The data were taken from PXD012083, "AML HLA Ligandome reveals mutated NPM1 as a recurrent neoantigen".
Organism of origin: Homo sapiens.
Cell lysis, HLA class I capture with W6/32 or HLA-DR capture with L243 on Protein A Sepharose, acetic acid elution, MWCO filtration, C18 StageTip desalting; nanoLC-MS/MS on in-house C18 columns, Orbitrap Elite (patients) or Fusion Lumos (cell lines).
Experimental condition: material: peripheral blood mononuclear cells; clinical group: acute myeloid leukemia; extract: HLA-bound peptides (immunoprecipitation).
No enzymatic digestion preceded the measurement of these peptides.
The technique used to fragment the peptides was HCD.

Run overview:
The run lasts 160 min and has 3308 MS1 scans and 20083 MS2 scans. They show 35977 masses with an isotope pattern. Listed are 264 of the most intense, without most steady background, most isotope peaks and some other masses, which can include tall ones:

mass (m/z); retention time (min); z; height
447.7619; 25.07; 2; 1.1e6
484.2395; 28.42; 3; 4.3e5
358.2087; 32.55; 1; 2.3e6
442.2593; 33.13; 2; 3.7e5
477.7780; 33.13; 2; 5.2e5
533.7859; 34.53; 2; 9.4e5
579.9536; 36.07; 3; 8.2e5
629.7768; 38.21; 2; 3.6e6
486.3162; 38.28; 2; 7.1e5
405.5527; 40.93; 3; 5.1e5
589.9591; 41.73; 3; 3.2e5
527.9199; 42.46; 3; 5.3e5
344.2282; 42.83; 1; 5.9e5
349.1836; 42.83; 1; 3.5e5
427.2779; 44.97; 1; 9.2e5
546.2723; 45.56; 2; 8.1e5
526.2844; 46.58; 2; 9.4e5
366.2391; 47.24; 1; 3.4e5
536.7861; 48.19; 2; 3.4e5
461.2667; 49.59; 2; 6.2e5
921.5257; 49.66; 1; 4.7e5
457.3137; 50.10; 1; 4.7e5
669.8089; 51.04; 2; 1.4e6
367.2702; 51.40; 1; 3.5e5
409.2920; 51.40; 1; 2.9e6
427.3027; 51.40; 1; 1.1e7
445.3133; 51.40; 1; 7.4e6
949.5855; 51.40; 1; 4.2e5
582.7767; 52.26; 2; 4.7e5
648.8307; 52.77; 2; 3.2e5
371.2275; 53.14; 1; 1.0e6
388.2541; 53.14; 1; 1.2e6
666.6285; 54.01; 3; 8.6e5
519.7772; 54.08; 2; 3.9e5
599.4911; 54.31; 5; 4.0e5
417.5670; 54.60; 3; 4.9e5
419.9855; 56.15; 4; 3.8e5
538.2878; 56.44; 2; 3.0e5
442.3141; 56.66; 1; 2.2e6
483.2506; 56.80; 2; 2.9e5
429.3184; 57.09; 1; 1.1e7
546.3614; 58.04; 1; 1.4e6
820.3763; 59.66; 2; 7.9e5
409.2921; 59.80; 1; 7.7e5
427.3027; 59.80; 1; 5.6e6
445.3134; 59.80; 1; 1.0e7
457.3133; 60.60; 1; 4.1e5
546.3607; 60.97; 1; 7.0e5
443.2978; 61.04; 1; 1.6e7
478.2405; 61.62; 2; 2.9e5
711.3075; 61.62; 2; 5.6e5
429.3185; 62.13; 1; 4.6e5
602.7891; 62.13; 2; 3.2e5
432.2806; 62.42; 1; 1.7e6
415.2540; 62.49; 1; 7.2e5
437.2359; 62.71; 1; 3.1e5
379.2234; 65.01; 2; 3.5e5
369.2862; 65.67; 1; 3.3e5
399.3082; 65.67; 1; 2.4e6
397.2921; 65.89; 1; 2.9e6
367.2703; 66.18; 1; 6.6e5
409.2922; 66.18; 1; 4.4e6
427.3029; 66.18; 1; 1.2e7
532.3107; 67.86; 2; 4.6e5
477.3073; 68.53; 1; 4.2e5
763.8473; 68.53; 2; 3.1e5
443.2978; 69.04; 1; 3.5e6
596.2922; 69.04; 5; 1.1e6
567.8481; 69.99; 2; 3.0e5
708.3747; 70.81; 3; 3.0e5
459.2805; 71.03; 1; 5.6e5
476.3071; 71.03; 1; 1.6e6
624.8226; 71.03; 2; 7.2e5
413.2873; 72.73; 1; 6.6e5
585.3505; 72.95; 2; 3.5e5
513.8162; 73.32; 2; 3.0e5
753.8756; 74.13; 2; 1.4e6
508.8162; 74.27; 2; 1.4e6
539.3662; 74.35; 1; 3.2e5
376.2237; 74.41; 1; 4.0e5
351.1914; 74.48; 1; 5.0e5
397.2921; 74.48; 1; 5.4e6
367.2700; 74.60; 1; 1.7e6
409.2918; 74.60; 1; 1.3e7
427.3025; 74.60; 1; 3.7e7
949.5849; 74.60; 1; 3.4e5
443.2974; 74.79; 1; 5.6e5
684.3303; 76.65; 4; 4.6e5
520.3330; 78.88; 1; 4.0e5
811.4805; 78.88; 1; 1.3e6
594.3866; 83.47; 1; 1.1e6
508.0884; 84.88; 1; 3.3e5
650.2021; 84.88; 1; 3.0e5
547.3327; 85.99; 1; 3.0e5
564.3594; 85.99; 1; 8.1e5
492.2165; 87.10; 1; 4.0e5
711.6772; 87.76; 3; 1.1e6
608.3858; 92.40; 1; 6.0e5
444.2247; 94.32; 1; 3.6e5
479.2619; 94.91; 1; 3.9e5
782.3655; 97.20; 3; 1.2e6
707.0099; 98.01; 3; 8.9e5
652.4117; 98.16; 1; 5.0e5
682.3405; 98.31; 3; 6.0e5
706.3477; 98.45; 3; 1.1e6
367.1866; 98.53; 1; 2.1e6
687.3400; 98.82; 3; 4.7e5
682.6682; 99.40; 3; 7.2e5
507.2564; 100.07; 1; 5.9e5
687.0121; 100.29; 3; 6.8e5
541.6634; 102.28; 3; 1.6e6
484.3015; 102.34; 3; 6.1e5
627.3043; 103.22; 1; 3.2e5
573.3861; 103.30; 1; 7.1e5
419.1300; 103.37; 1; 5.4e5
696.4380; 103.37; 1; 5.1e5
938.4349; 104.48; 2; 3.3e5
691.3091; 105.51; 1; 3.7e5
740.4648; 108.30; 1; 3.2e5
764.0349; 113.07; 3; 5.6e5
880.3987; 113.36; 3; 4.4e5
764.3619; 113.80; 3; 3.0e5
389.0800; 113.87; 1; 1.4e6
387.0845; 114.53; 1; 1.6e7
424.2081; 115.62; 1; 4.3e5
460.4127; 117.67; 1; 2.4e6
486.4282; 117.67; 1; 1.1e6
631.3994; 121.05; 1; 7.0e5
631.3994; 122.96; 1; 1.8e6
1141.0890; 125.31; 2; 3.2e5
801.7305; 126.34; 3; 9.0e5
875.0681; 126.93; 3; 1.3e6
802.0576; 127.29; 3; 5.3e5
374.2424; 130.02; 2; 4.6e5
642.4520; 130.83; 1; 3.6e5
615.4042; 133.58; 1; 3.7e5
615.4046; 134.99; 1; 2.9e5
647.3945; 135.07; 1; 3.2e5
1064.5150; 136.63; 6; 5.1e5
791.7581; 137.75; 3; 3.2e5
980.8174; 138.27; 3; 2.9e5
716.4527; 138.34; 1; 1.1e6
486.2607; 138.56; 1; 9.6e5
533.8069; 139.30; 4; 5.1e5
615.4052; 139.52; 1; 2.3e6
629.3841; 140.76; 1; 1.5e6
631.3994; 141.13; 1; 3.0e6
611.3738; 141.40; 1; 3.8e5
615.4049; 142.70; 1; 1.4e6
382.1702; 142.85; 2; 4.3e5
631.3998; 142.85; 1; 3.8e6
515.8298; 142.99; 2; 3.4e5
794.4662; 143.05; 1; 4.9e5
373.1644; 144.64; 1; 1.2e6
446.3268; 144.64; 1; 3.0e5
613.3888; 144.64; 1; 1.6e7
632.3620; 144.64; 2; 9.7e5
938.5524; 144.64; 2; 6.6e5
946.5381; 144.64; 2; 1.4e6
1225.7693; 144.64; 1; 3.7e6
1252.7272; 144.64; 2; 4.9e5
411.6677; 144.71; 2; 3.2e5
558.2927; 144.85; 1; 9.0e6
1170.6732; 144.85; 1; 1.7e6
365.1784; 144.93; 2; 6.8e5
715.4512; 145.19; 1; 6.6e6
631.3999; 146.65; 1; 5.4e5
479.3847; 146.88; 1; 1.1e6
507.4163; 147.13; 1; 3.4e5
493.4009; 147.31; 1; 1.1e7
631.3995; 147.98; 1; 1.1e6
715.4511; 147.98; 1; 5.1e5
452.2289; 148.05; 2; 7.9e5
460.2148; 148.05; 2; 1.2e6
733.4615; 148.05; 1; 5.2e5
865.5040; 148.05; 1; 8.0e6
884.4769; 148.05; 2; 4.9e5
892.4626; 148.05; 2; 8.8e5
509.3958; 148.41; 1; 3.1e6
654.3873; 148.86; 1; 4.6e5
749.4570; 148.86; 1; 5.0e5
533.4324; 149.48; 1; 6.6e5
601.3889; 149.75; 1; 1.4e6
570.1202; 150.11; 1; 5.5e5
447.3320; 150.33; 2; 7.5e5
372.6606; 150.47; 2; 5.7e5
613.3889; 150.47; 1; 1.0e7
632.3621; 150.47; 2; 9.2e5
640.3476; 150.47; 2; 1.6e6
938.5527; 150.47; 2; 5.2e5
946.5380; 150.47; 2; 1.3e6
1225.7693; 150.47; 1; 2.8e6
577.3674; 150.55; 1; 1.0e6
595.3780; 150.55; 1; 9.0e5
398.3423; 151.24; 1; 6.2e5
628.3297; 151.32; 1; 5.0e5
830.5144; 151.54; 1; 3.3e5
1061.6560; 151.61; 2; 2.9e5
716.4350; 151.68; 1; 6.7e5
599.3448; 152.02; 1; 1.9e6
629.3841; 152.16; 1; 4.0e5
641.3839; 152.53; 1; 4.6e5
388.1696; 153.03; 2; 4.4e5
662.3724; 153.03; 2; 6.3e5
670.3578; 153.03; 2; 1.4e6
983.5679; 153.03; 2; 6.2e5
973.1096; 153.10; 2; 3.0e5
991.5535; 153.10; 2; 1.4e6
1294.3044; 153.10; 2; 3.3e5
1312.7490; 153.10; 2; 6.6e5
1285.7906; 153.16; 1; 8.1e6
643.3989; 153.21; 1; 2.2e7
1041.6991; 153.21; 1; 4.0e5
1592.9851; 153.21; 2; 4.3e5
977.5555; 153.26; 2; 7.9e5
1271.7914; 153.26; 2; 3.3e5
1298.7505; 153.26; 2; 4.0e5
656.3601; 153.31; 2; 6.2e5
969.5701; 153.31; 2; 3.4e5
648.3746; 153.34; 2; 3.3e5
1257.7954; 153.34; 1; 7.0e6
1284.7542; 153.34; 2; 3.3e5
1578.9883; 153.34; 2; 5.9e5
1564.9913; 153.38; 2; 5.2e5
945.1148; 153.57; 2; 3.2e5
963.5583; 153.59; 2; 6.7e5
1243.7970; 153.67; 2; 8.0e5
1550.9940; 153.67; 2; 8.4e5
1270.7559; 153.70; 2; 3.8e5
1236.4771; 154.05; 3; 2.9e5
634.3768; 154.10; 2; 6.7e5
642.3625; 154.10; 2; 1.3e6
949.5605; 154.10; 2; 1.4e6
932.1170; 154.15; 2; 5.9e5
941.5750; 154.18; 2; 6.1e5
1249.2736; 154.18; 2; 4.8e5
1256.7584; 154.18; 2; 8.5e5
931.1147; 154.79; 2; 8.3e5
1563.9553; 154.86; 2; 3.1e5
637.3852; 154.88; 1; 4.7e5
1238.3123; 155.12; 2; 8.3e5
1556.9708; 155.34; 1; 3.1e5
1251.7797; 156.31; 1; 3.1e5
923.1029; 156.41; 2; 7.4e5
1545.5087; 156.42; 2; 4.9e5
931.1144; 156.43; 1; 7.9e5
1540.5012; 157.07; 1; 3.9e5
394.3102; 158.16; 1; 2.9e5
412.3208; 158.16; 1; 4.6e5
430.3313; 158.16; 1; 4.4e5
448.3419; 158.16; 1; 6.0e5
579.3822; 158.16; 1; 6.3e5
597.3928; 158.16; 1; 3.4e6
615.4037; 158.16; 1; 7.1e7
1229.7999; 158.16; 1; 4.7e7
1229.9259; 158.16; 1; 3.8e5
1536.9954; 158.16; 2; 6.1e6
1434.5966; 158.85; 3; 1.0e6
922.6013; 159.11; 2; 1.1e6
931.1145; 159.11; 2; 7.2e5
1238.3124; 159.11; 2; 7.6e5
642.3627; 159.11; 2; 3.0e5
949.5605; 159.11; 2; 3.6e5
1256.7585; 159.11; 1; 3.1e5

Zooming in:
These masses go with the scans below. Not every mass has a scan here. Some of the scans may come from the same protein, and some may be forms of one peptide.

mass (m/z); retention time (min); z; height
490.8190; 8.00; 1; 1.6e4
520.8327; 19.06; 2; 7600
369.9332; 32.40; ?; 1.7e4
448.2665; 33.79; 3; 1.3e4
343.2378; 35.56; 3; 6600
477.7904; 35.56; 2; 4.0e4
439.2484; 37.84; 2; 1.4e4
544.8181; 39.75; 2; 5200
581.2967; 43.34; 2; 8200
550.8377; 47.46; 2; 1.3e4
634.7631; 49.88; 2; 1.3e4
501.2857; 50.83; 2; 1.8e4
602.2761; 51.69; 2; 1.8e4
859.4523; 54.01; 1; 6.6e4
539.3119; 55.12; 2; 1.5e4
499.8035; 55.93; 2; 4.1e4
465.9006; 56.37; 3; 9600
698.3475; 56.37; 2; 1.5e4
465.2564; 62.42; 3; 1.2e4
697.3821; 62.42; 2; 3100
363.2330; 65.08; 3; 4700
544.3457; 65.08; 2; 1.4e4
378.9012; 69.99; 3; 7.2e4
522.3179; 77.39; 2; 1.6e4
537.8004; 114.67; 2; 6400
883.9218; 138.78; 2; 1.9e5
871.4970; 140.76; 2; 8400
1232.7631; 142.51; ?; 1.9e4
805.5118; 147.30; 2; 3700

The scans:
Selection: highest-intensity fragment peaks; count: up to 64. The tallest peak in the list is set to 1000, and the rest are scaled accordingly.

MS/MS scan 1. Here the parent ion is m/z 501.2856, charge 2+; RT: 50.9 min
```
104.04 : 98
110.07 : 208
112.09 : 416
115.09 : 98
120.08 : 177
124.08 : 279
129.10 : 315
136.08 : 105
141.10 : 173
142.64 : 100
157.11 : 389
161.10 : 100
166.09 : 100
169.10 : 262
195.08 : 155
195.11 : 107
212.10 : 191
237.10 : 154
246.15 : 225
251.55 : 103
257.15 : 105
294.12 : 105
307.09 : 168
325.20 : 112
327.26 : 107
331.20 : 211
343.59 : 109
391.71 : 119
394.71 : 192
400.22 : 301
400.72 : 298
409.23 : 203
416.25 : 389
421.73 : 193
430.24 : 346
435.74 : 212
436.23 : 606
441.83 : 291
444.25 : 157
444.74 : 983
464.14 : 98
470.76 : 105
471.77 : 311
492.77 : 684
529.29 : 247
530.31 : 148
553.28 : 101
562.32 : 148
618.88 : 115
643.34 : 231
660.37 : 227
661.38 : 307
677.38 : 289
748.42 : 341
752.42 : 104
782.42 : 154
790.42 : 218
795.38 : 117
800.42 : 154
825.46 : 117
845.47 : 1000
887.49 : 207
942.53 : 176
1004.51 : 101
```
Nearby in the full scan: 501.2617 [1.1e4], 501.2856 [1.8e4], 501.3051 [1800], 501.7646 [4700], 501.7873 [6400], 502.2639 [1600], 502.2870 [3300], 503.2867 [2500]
Candidate: RPAFGNRAL (confidence 99%)
Protein: Carbohydrate sulfotransferase 13 (CHST13, Q8NET6)
Peak identities:
112.09  imm. R-NH3
120.08  imm. F
325.20  b3
391.71  b7-NH3²⁺
400.22  b7²⁺
435.74  b8²⁺
492.77  parent-NH3²⁺
529.29  b5
530.31  y5
643.34  b6
677.38  y6
748.42  y7
782.42  b7-NH3
845.47  y8

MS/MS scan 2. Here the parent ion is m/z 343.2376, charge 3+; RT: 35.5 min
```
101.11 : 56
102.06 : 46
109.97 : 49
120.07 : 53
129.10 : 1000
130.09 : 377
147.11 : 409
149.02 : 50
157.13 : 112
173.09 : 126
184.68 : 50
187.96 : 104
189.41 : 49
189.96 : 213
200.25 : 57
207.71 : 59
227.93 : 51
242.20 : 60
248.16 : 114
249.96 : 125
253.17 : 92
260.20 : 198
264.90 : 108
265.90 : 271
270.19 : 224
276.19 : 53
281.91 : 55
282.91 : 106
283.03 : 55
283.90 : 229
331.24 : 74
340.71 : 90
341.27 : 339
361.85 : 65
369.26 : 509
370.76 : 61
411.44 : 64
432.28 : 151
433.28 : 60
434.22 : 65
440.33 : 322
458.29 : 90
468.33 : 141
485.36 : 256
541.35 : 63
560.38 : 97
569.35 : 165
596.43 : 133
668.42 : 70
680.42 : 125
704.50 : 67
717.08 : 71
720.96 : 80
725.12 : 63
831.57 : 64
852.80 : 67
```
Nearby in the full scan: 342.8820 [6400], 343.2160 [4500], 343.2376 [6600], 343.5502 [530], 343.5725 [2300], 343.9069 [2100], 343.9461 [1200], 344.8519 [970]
Candidate: RLVVKTALK (confidence 99%)
Protein: FH1/FH2 domain-containing protein 1 (FHOD1, Q9Y613) (or a close relative)
Peak identities:
101.11  imm. K
129.10  y1-H2O
130.09  y1-NH3
147.11  y1
242.20  a2
253.17  b2-NH3
260.20  y2
270.19  b2
331.24  y3
341.27  a3
369.26  b3
432.28  y4
440.33  a4
468.33  b4
560.38  y5
596.43  b5

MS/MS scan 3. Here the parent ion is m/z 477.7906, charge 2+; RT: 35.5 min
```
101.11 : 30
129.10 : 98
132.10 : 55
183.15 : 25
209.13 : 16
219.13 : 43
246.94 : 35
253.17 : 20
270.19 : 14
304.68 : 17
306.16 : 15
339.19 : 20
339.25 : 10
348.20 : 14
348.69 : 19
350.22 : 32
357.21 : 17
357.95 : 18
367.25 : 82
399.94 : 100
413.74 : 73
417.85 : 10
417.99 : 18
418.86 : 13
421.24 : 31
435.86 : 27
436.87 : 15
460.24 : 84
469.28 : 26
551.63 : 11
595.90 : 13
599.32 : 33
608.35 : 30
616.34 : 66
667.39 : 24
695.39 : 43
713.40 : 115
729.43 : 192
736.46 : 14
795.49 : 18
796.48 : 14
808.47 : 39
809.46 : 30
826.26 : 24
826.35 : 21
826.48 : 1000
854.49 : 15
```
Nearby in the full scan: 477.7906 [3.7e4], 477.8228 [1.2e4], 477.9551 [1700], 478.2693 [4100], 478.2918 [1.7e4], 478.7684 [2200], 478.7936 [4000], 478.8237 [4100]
Candidate: KPLRPGSSL (confidence 99%)
Protein: Heparanase (HPSE, Q9Y251)
Peak identities:
101.11  a1
132.10  y1
209.13  b2-NH3
219.13  y2
270.19  int. LR
306.16  y3
367.25  int. PLR
413.74  y8²⁺
460.24  y5
469.28  parent-NH3²⁺
599.32  y6-NH3
608.35  int. PLRPGS
616.34  y6
729.43  y7
736.46  b7
808.47  y8-H2O
809.46  y8-NH3
826.48  y8

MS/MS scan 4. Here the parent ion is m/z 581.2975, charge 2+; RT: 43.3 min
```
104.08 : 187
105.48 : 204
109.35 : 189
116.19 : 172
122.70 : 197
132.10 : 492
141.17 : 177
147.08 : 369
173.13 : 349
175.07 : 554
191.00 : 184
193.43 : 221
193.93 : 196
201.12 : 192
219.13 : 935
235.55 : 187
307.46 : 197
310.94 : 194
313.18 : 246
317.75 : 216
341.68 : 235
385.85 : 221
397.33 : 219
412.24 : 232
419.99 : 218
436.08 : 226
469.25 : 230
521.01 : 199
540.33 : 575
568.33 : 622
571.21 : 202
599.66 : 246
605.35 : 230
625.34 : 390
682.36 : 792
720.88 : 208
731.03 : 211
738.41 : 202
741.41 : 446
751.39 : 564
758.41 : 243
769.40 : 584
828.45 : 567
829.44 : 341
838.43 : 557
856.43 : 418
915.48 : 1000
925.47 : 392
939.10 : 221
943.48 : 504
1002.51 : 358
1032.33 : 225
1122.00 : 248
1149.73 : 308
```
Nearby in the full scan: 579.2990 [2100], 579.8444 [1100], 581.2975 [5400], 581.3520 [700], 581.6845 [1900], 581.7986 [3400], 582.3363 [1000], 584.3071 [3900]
Candidate: RPSAGVGGSSSSL (confidence 99%)
Protein: E3 ubiquitin-protein ligase COP1 (COP1, Q8NHY2)
Peak identities:
132.10  y1
201.12  y2-H2O
219.13  y2
313.18  b7²⁺
341.68  b8²⁺
412.24  b4
469.25  b5
568.33  b6
625.34  b7
682.36  b8
741.41  a9
751.39  b9-H2O
769.40  b9
838.43  b10-H2O
856.43  b10

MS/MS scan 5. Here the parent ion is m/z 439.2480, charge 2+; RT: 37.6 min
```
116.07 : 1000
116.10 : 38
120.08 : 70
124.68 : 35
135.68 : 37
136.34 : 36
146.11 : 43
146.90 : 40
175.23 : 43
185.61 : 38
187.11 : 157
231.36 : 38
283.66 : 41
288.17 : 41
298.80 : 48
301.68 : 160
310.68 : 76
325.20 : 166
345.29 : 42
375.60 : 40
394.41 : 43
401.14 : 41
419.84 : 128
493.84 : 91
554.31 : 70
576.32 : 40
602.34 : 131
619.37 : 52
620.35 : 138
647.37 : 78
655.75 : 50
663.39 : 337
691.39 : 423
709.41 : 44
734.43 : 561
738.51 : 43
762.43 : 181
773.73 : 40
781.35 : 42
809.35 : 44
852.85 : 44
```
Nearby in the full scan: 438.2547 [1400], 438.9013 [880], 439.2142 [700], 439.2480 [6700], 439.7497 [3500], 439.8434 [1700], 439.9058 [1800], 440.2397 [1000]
Candidate: APRPPTAAP (confidence 90%)
Protein: Zinc finger protein 90 homolog (ZFP90, Q8TF47)
Peak identities:
116.07  y1
187.11  y2
301.68  b6-H2O²⁺
310.68  b6²⁺
325.20  b3
602.34  b6-H2O
620.35  b6
663.39  a7
691.39  b7
709.41  y7
734.43  a8
762.43  b8

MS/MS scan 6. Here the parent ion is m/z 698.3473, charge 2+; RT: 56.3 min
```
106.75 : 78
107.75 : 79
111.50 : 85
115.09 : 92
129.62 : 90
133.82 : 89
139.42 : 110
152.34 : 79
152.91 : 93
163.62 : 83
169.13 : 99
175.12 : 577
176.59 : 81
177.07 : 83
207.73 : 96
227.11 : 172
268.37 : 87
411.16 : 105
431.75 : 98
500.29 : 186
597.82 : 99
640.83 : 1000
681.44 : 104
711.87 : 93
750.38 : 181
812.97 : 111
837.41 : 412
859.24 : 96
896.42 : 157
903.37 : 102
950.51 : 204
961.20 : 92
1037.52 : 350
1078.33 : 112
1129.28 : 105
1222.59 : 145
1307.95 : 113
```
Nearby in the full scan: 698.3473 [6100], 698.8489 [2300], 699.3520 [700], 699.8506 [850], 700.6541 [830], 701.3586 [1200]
Candidate: DSRSLSYSPVER (confidence 99%)
Protein: Serine/arginine repetitive matrix protein 2 (SRRM2, Q9UQ35)
Peak identities:
175.12  y1
500.29  y4
640.83  y11²⁺
750.38  y6
837.41  y7
896.42  b8
950.51  y8
1037.52  y9

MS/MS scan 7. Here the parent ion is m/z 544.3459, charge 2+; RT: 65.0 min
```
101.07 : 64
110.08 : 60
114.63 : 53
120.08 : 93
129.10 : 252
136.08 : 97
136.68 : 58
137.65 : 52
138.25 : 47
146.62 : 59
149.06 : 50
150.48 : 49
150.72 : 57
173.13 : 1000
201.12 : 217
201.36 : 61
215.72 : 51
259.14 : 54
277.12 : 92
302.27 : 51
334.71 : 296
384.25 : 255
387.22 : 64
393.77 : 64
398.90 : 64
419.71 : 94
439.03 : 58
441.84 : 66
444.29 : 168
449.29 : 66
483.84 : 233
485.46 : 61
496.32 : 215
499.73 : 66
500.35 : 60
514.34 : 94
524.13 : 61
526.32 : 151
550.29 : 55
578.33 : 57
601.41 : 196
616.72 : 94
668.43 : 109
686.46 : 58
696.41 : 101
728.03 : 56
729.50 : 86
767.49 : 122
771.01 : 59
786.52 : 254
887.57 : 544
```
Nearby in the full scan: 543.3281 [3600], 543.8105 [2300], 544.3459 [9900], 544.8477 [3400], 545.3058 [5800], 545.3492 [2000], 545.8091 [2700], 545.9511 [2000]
Candidate: TVTGKTVRLL (confidence 99%)
Protein: DNA replication licensing factor MCM4 (MCM4, P33991)
Peak identities:
173.13  a2
201.12  b2
393.77  y7²⁺
444.29  y8²⁺
500.35  y4
601.41  y5
729.50  y6
786.52  y7
887.57  y8

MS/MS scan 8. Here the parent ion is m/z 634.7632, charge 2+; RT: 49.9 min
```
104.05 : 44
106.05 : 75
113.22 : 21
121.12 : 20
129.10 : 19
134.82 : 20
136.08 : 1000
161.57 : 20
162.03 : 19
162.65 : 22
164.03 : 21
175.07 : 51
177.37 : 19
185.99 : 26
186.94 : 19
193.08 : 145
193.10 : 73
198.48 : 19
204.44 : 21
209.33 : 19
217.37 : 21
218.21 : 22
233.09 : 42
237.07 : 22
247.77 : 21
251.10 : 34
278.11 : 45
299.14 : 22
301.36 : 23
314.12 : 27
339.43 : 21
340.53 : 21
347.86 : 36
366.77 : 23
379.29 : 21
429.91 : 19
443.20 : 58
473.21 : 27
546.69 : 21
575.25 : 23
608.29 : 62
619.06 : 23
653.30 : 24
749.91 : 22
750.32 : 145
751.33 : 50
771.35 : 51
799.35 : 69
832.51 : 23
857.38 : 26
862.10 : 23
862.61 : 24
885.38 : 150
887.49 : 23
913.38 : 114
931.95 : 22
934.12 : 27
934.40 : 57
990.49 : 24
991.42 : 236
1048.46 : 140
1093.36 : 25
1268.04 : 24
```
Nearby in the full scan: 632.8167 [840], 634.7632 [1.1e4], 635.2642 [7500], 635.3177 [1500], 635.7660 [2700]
Candidate: GGYGGSRDYYSS (confidence 99%)
Protein: Cold-inducible RNA-binding protein (CIRBP, Q14011)
Peak identities:
106.05  y1
136.08  imm. Y
175.07  y2-H2O
193.08  y2
233.09  int. YS-H2O
251.10  int. YS
278.11  b3
750.32  b8
885.38  a9
913.38  b9
934.40  y8
991.42  y9

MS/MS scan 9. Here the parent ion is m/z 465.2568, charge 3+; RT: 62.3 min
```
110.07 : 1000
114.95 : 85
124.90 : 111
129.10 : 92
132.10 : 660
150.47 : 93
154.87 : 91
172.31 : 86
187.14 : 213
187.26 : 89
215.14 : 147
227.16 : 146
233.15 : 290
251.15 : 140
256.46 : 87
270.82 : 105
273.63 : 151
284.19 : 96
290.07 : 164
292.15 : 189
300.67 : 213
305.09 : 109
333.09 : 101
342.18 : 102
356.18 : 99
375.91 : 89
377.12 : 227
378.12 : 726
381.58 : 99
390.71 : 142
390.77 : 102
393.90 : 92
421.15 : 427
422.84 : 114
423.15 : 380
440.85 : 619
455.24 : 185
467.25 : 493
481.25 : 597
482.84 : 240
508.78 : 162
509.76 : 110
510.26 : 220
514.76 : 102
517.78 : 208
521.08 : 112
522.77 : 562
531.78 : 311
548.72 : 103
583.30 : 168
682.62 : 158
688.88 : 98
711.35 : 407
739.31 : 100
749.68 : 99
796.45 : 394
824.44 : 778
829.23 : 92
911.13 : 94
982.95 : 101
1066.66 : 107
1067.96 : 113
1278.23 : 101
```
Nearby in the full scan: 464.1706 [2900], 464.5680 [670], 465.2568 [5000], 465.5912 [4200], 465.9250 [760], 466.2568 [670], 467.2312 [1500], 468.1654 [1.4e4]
Candidate: SPRNQQLHTVTL (confidence 99%)
Protein: ETS-related transcription factor Elf-1 (ELF1, P32519)
Peak identities:
110.07  imm. H
132.10  y1
215.14  y2-H2O
233.15  y2
292.15  b5²⁺
356.18  b6²⁺
455.24  b4
481.25  b8²⁺
522.77  b9-H2O²⁺
531.78  b9²⁺
583.30  b5
711.35  b6
796.45  a7
824.44  b7

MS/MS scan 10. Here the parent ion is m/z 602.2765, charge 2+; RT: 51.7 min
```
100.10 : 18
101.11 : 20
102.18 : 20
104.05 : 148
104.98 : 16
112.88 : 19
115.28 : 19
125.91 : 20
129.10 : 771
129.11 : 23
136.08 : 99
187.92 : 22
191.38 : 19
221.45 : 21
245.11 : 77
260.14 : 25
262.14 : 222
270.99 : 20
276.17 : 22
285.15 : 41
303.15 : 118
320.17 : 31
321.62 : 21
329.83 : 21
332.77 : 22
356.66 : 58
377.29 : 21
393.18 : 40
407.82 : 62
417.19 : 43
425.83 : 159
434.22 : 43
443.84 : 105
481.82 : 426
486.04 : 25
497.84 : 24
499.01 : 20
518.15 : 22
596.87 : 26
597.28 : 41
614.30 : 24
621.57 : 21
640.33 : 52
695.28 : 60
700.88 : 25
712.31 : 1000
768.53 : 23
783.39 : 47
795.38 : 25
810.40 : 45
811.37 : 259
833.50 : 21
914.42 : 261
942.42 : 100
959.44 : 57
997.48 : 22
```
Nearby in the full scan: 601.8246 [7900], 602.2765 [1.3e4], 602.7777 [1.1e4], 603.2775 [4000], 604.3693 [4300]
Candidate: YRNYDVMKD (confidence 99%)
Protein: Cytochrome c oxidase subunit 6C (COX6C, P09669)
Peak identities:
101.11  imm. K
104.05  imm. M
136.08  imm. Y
245.11  y2-NH3
260.14  int. MK
262.14  y2
303.15  b2-NH3
320.17  b2
356.66  b5²⁺
393.18  y3
417.19  b3-NH3
434.22  b3
597.28  b4
695.28  b5-NH3
712.31  b5
811.37  b6
914.42  a7
942.42  b7

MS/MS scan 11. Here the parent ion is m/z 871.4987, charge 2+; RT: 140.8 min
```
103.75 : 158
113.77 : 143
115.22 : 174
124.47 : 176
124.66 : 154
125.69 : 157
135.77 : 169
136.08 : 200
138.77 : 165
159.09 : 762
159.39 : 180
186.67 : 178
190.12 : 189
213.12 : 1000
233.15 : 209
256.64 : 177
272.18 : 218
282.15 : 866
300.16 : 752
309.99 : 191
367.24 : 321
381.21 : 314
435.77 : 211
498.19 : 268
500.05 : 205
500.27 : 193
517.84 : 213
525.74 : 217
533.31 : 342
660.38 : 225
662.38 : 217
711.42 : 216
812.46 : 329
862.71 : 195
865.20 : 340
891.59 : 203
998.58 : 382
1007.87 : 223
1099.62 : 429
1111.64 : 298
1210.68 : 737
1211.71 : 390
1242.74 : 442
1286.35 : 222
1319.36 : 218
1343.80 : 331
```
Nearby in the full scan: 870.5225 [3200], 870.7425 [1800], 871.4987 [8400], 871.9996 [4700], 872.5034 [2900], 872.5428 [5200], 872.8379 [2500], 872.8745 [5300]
Candidate: [Acetyl]-AVSVTPIRDTKWLTL (confidence 90%)
Protein: Muscleblind-like protein 1 (MBNL1, Q9NR56)
Peak identities:
159.09  imm. W
213.12  b2
233.15  y2
282.15  b3-H2O
300.16  b3
381.21  b4-H2O
500.27  b5
711.42  int. PIRDTK
1210.68  b11
1242.74  y10

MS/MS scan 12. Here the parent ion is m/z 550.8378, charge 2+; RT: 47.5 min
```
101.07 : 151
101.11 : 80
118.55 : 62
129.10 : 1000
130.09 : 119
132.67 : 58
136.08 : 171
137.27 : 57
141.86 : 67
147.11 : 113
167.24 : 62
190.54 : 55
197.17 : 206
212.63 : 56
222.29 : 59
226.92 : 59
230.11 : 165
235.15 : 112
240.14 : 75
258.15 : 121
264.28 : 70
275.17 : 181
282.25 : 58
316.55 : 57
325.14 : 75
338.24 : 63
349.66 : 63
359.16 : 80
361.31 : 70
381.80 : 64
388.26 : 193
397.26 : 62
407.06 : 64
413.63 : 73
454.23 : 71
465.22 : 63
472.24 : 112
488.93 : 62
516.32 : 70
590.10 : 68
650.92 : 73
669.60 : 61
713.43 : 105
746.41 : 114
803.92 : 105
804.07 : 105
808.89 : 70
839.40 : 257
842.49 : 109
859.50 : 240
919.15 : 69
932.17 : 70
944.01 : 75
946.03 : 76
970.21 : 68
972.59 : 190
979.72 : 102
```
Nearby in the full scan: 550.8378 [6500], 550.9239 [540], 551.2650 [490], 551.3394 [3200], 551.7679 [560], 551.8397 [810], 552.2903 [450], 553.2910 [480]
Candidate: KETLIQQLK (confidence 90%)
Protein: Kinesin-like protein KIF20B (KIF20B, Q96Q89)
Peak identities:
101.07  imm. Q
101.11  a1
129.10  y1-H2O
130.09  y1-NH3
147.11  y1
240.14  b2-H2O
258.15  b2
388.26  y3
516.32  y4
713.43  b6
972.59  y8

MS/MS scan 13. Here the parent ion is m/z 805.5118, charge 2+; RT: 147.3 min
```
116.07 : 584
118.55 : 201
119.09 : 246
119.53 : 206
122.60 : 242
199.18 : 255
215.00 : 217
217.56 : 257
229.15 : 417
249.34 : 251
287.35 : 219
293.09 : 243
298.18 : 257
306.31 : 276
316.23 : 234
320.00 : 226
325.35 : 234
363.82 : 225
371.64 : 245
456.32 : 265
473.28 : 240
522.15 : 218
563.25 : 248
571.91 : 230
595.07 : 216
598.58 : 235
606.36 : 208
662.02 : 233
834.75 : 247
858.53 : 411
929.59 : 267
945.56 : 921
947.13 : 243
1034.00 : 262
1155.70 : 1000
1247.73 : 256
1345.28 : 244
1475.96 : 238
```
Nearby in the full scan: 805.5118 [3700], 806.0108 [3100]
Candidate: IKTISTTISPLLLIP (confidence 90%)
Protein: Arachidonate 5-lipoxygenase-activating protein (ALOX5AP, P20292)
Peak identities:
116.07  y1
229.15  y2
298.18  int. ISP
456.32  b4
473.28  b9²⁺
858.53  b8
945.56  b9
1155.70  b11

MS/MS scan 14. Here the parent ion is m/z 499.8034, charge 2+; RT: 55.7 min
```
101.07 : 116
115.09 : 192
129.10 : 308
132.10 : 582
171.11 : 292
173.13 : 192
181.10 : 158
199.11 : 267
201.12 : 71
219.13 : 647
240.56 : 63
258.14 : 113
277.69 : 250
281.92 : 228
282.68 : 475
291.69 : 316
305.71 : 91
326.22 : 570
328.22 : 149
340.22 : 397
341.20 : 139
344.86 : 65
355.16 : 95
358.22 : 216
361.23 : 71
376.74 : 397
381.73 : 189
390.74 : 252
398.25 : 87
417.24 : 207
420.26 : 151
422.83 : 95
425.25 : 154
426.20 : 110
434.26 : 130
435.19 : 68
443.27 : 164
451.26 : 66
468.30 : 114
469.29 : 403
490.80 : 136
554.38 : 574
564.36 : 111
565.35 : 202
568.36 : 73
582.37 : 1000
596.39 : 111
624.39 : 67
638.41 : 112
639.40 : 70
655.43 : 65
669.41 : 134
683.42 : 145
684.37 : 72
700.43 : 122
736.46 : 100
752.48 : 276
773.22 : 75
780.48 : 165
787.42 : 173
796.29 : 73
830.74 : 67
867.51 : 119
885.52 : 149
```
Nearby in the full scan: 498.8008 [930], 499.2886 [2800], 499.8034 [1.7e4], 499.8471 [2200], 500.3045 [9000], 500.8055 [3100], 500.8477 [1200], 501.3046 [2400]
Candidate: SPRKLPTSL (confidence 90%)
Protein: Tyrosine-protein kinase BAZ1B (BAZ1B, Q9UIG0)
Peak identities:
132.10  y1
171.11  int. PT-CO
181.10  int. PT-H2O
199.11  int. PT
201.12  y2-H2O
219.13  y2
282.68  b5-H2O²⁺
291.69  b5²⁺
340.22  b6²⁺
341.20  b3
381.73  b7-H2O²⁺
390.74  b7²⁺
417.24  y4
425.25  b8-H2O²⁺
434.26  b8²⁺
469.29  b4
490.80  parent-H2O²⁺
554.38  a5
564.36  b5-H2O
565.35  b5-NH3
582.37  b5
752.48  a7
780.48  b7
867.51  b8

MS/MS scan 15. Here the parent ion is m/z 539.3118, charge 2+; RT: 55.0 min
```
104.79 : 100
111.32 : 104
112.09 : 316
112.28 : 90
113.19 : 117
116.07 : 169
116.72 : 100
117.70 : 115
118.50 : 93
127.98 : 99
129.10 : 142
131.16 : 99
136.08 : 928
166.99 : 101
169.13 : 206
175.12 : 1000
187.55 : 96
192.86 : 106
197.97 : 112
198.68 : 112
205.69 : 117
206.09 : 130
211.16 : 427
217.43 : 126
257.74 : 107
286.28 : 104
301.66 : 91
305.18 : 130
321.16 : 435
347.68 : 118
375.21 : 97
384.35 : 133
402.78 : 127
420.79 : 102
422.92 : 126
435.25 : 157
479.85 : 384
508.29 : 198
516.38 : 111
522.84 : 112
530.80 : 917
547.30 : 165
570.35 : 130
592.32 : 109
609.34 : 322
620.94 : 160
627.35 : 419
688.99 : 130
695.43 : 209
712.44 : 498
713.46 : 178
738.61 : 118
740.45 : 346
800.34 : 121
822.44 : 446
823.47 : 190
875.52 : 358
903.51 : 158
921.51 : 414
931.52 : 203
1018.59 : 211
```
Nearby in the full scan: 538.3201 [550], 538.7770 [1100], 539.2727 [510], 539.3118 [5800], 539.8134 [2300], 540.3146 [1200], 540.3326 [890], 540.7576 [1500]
Candidate: RVNVTGIYR (confidence 99%)
Protein: DNA replication licensing factor MCM4 (MCM4, P33991)
Peak identities:
112.09  imm. R-NH3
136.08  imm. Y
175.12  y1
305.18  b6-H2O²⁺
321.16  y2-NH3
508.29  y4
530.80  parent-NH3²⁺
570.35  b5
592.32  y5-NH3
609.34  y5
627.35  b6
712.44  a7
740.45  b7
822.44  y7
903.51  b8
921.51  y8

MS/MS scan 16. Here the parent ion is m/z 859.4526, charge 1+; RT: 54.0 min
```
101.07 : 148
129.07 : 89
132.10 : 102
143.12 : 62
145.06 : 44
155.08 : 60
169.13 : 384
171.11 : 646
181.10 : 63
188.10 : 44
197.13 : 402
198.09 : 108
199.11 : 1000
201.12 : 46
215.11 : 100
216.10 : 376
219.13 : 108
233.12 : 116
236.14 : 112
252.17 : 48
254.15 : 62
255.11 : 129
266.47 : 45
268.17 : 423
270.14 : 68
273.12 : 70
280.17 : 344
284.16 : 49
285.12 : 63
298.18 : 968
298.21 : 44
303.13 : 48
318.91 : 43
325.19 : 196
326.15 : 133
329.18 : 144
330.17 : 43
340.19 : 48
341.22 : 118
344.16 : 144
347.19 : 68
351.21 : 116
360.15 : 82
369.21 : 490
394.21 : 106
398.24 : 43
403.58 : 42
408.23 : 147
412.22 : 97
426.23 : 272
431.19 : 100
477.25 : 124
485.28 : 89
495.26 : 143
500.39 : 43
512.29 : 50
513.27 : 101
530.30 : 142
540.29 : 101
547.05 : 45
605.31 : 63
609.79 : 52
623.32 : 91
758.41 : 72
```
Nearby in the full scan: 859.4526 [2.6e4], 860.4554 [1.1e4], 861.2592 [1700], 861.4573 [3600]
Candidate: TPVAGSQSL (confidence 99%)
Protein: Serine/arginine repetitive matrix protein 2 (SRRM2, Q9UQ35)
Peak identities:
101.07  imm. Q
129.07  int. AG
132.10  y1
145.06  int. GS
169.13  int. PV-CO
171.11  a2
188.10  int. SQ-CO
197.13  int. PV
198.09  int. SQ-H2O
199.11  b2
201.12  y2-H2O
216.10  int. SQ
219.13  y2
255.11  int. GSQ-H2O
268.17  int. PVA
273.12  int. GSQ
298.18  b3
325.19  int. PVAG
329.18  y3-H2O
341.22  a4
344.16  int. AGSQ
347.19  y3
351.21  b4-H2O
360.15  int. GSQS
369.21  b4
398.24  a5
408.23  b5-H2O
412.22  int. PVAGS
426.23  b5
495.26  b6-H2O
513.27  b6
623.32  b7-H2O
758.41  y8

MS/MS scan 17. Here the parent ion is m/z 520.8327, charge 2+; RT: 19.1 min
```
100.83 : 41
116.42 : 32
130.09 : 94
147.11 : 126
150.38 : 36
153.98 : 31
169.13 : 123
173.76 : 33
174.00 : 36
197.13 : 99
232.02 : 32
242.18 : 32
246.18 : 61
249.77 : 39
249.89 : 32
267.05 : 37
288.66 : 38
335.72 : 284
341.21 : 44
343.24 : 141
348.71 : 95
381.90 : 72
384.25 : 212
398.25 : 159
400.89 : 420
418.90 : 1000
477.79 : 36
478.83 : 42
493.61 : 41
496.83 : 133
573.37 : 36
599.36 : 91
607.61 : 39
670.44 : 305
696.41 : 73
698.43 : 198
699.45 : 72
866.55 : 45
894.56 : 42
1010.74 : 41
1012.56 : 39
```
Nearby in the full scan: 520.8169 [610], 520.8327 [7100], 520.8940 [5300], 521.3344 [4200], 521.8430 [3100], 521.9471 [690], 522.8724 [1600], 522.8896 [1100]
Candidate: RVKTNVPVK (confidence 95%)
Protein: RNA-binding protein Raly (RALY, Q9UKM9)
Peak identities:
130.09  y1-NH3
147.11  y1
246.18  y2
341.21  b6-NH3²⁺
343.24  y3
384.25  y7-H2O²⁺
398.25  b7²⁺
599.36  b5
670.44  a6
698.43  b6
866.55  y8-H2O
894.56  b8

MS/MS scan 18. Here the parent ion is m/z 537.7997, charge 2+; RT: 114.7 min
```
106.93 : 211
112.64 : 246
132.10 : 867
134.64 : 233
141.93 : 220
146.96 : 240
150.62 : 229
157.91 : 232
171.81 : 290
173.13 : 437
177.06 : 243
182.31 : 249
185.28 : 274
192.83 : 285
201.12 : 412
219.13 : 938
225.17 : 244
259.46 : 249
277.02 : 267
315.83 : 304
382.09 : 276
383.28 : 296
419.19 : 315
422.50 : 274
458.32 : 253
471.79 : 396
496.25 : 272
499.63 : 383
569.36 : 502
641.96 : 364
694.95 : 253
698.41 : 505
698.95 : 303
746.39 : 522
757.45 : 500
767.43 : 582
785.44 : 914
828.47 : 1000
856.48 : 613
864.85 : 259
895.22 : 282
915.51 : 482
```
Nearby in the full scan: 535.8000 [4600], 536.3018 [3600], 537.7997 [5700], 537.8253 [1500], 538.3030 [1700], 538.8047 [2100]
Candidate: RILWESASL (confidence 99%)
Protein: Complement C3 (C3, Q2UVX4, Bos taurus), a common contaminant
Peak identities:
132.10  y1
201.12  y2-H2O
219.13  y2
383.28  b3
569.36  b4
698.41  b5
767.43  b6-H2O
785.44  b6
856.48  b7

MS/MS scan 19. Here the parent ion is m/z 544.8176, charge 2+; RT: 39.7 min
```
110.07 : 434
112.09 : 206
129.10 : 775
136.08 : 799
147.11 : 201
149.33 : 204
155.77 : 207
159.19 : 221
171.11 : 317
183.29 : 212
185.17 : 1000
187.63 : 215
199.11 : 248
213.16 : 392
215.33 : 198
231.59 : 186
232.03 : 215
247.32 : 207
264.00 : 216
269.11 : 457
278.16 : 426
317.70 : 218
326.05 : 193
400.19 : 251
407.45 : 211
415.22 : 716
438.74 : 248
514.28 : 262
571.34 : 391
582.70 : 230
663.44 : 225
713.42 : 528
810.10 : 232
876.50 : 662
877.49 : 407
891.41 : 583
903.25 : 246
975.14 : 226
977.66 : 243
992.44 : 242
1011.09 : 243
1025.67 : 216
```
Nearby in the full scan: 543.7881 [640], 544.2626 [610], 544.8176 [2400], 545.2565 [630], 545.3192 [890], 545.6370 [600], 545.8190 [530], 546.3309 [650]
Candidate: VLYAKVHMK (confidence 99%)
Protein: Activating signal cointegrator 1 complex subunit 1 (ASCC1, Q8N9N2)
Peak identities:
110.07  imm. H
129.10  y1-H2O
136.08  imm. Y
147.11  y1
185.17  a2
213.16  b2
278.16  y2
415.22  y3
438.74  y7²⁺
514.28  y4
713.42  y6
876.50  y7

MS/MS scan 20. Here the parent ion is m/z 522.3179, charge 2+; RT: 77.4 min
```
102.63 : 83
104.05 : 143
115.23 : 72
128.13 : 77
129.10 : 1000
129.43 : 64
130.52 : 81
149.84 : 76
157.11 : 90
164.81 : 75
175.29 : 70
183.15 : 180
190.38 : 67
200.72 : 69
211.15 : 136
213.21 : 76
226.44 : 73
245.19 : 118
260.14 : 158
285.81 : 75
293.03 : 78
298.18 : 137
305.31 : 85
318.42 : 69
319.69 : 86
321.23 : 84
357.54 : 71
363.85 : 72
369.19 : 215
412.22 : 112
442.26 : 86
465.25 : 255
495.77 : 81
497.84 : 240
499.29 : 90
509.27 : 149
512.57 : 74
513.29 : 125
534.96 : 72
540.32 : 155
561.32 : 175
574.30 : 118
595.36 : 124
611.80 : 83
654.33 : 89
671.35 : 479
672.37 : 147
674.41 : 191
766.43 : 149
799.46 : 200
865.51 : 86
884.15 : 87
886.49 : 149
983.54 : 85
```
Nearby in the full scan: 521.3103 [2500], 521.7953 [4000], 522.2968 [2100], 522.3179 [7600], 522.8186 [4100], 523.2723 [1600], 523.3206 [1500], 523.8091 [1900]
Candidate: KPLSNMKIL (confidence 55%)
Protein: Poly [ADP-ribose] polymerase 1 (PARP1, P09874), if the peptide is right
Peak identities:
104.05  imm. M
245.19  y2
321.23  b3-H2O
540.32  b5
654.33  b6-NH3
671.35  b6
799.46  b7

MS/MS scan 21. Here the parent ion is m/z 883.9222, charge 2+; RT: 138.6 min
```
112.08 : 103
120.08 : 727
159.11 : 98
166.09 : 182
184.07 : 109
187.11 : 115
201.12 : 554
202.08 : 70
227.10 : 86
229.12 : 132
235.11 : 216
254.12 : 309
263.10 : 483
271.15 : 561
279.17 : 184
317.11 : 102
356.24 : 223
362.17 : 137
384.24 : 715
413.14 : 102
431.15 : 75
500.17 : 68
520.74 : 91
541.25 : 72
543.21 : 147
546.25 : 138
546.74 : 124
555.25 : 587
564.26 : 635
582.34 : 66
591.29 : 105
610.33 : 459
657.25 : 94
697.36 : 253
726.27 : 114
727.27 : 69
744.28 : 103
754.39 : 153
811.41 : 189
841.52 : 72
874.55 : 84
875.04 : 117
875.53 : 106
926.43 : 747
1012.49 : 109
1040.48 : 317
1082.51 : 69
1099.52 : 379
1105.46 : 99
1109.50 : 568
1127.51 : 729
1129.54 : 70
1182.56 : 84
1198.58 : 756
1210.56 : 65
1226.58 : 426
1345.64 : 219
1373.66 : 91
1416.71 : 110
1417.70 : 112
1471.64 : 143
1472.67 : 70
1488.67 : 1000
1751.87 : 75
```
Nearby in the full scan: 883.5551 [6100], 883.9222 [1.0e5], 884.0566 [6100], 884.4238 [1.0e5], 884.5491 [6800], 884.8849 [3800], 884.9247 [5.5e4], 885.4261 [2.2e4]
Candidate: NRIPESGGDNSVFDIF (confidence 99%)
Protein: Thrombospondin-1 (THBS1, P07996)
Peak identities:
120.08  imm. F
159.11  int. SV-CO
166.09  y1
184.07  int. NS-H2O
187.11  int. SV
201.12  int. DI-CO
202.08  int. NS
227.10  int. PE
229.12  int. DI
235.11  int. FD-CO
254.12  b2-NH3
263.10  int. FD
271.15  b2
279.17  y2
317.11  int. DNS
356.24  a3
362.17  int. VFD
384.24  b3
520.74  b10²⁺
543.21  int. PESGGD
555.25  b11-H2O²⁺
564.26  b11²⁺
610.33  b5
697.36  b6
754.39  b7
811.41  b8
926.43  b9
1040.48  b10
1099.52  a11
1109.50  b11-H2O
1127.51  b11
1198.58  a12
1226.58  b12
1471.64  b14-NH3
1488.67  b14

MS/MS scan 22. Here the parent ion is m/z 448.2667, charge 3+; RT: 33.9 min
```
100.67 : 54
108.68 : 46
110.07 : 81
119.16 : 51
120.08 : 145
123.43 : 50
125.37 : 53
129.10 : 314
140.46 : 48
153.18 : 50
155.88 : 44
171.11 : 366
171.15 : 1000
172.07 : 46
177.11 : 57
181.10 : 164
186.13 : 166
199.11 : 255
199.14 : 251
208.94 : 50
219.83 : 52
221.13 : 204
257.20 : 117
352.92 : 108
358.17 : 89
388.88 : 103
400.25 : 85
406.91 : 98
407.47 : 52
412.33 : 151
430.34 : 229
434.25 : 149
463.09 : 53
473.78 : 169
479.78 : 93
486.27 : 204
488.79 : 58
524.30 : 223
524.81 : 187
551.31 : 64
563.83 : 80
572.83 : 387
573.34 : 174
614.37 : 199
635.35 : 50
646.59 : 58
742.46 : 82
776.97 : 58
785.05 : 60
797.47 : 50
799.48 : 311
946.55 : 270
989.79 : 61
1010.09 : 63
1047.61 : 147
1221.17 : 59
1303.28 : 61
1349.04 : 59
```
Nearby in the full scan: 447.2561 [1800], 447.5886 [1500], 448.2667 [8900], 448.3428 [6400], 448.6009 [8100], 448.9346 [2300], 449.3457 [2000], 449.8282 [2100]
Candidate: VVPTFGKKKGPNA (confidence 99%)
Protein: Ubiquitin-like FUBI-ribosomal protein eS30 fusion protein (FAU, P62861)
Peak identities:
120.08  imm. F
171.11  int. PT-CO
171.15  a2
181.10  int. PT-H2O
186.13  int. GK
199.11  int. PT
199.14  b2
257.20  int. KK
358.17  y4
400.25  y8²⁺
473.78  y9²⁺
486.27  y5
524.30  y10²⁺
563.83  y11-H2O²⁺
572.83  y11²⁺
614.37  y6
742.46  y7
799.48  y8
946.55  y9
1047.61  y10

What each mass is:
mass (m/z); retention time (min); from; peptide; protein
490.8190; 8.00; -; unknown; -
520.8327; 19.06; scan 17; RVKTNVPVK; RALY
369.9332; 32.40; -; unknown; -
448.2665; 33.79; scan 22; VVPTFGKKKGPNA; FAU
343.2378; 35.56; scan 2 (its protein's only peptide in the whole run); RLVVKTALK; FHOD1 (or a close relative) (rests on one peptide)
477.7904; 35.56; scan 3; KPLRPGSSL; HPSE
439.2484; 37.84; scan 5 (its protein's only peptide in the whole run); APRPPTAAP; ZFP90 (rests on one peptide)
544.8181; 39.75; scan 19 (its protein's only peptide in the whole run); VLYAKVHMK; ASCC1 (rests on one peptide)
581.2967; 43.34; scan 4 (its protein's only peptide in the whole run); RPSAGVGGSSSSL; COP1 (rests on one peptide)
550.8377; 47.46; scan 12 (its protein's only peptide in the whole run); KETLIQQLK; KIF20B (rests on one peptide)
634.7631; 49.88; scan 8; GGYGGSRDYYSS; CIRBP
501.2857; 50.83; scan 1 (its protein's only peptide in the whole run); RPAFGNRAL; CHST13 (rests on one peptide)
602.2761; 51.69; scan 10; YRNYDVMKD; COX6C
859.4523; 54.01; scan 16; TPVAGSQSL; SRRM2
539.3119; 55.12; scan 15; RVNVTGIYR; MCM4
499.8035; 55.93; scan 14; SPRKLPTSL; BAZ1B
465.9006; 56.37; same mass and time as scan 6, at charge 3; DSRSLSYSPVER; SRRM2
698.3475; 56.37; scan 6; DSRSLSYSPVER; SRRM2
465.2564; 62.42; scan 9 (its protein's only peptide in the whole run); SPRNQQLHTVTL; ELF1 (rests on one peptide)
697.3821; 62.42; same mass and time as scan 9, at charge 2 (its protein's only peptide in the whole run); SPRNQQLHTVTL; ELF1 (rests on one peptide)
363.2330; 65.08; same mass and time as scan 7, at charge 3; TVTGKTVRLL; MCM4
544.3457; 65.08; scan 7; TVTGKTVRLL; MCM4
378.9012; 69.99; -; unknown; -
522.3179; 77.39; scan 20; KPLSNMKIL (uncertain); PARP1, if the peptide is right
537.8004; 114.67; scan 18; RILWESASL; C3 of Bos taurus, a contaminant
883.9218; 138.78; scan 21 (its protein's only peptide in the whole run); NRIPESGGDNSVFDIF; THBS1 (rests on one peptide)
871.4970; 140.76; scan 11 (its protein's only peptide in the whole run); [Acetyl]-AVSVTPIRDTKWLTL; MBNL1 (rests on one peptide)
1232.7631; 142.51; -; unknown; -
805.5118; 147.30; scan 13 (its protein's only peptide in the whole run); IKTISTTISPLLLIP; ALOX5AP (rests on one peptide)

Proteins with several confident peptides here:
- Scans 6 and 16: 2 peptides of Serine/arginine repetitive matrix protein 2 (SRRM2, Q9UQ35). These scans cover residues 2467-2475 and 2687-2698 of its 2752 residues.
- Scans 7 and 15: 2 peptides of DNA replication licensing factor MCM4 (MCM4, P33991). These scans cover residues 387-395 and 854-863 of its 863 residues.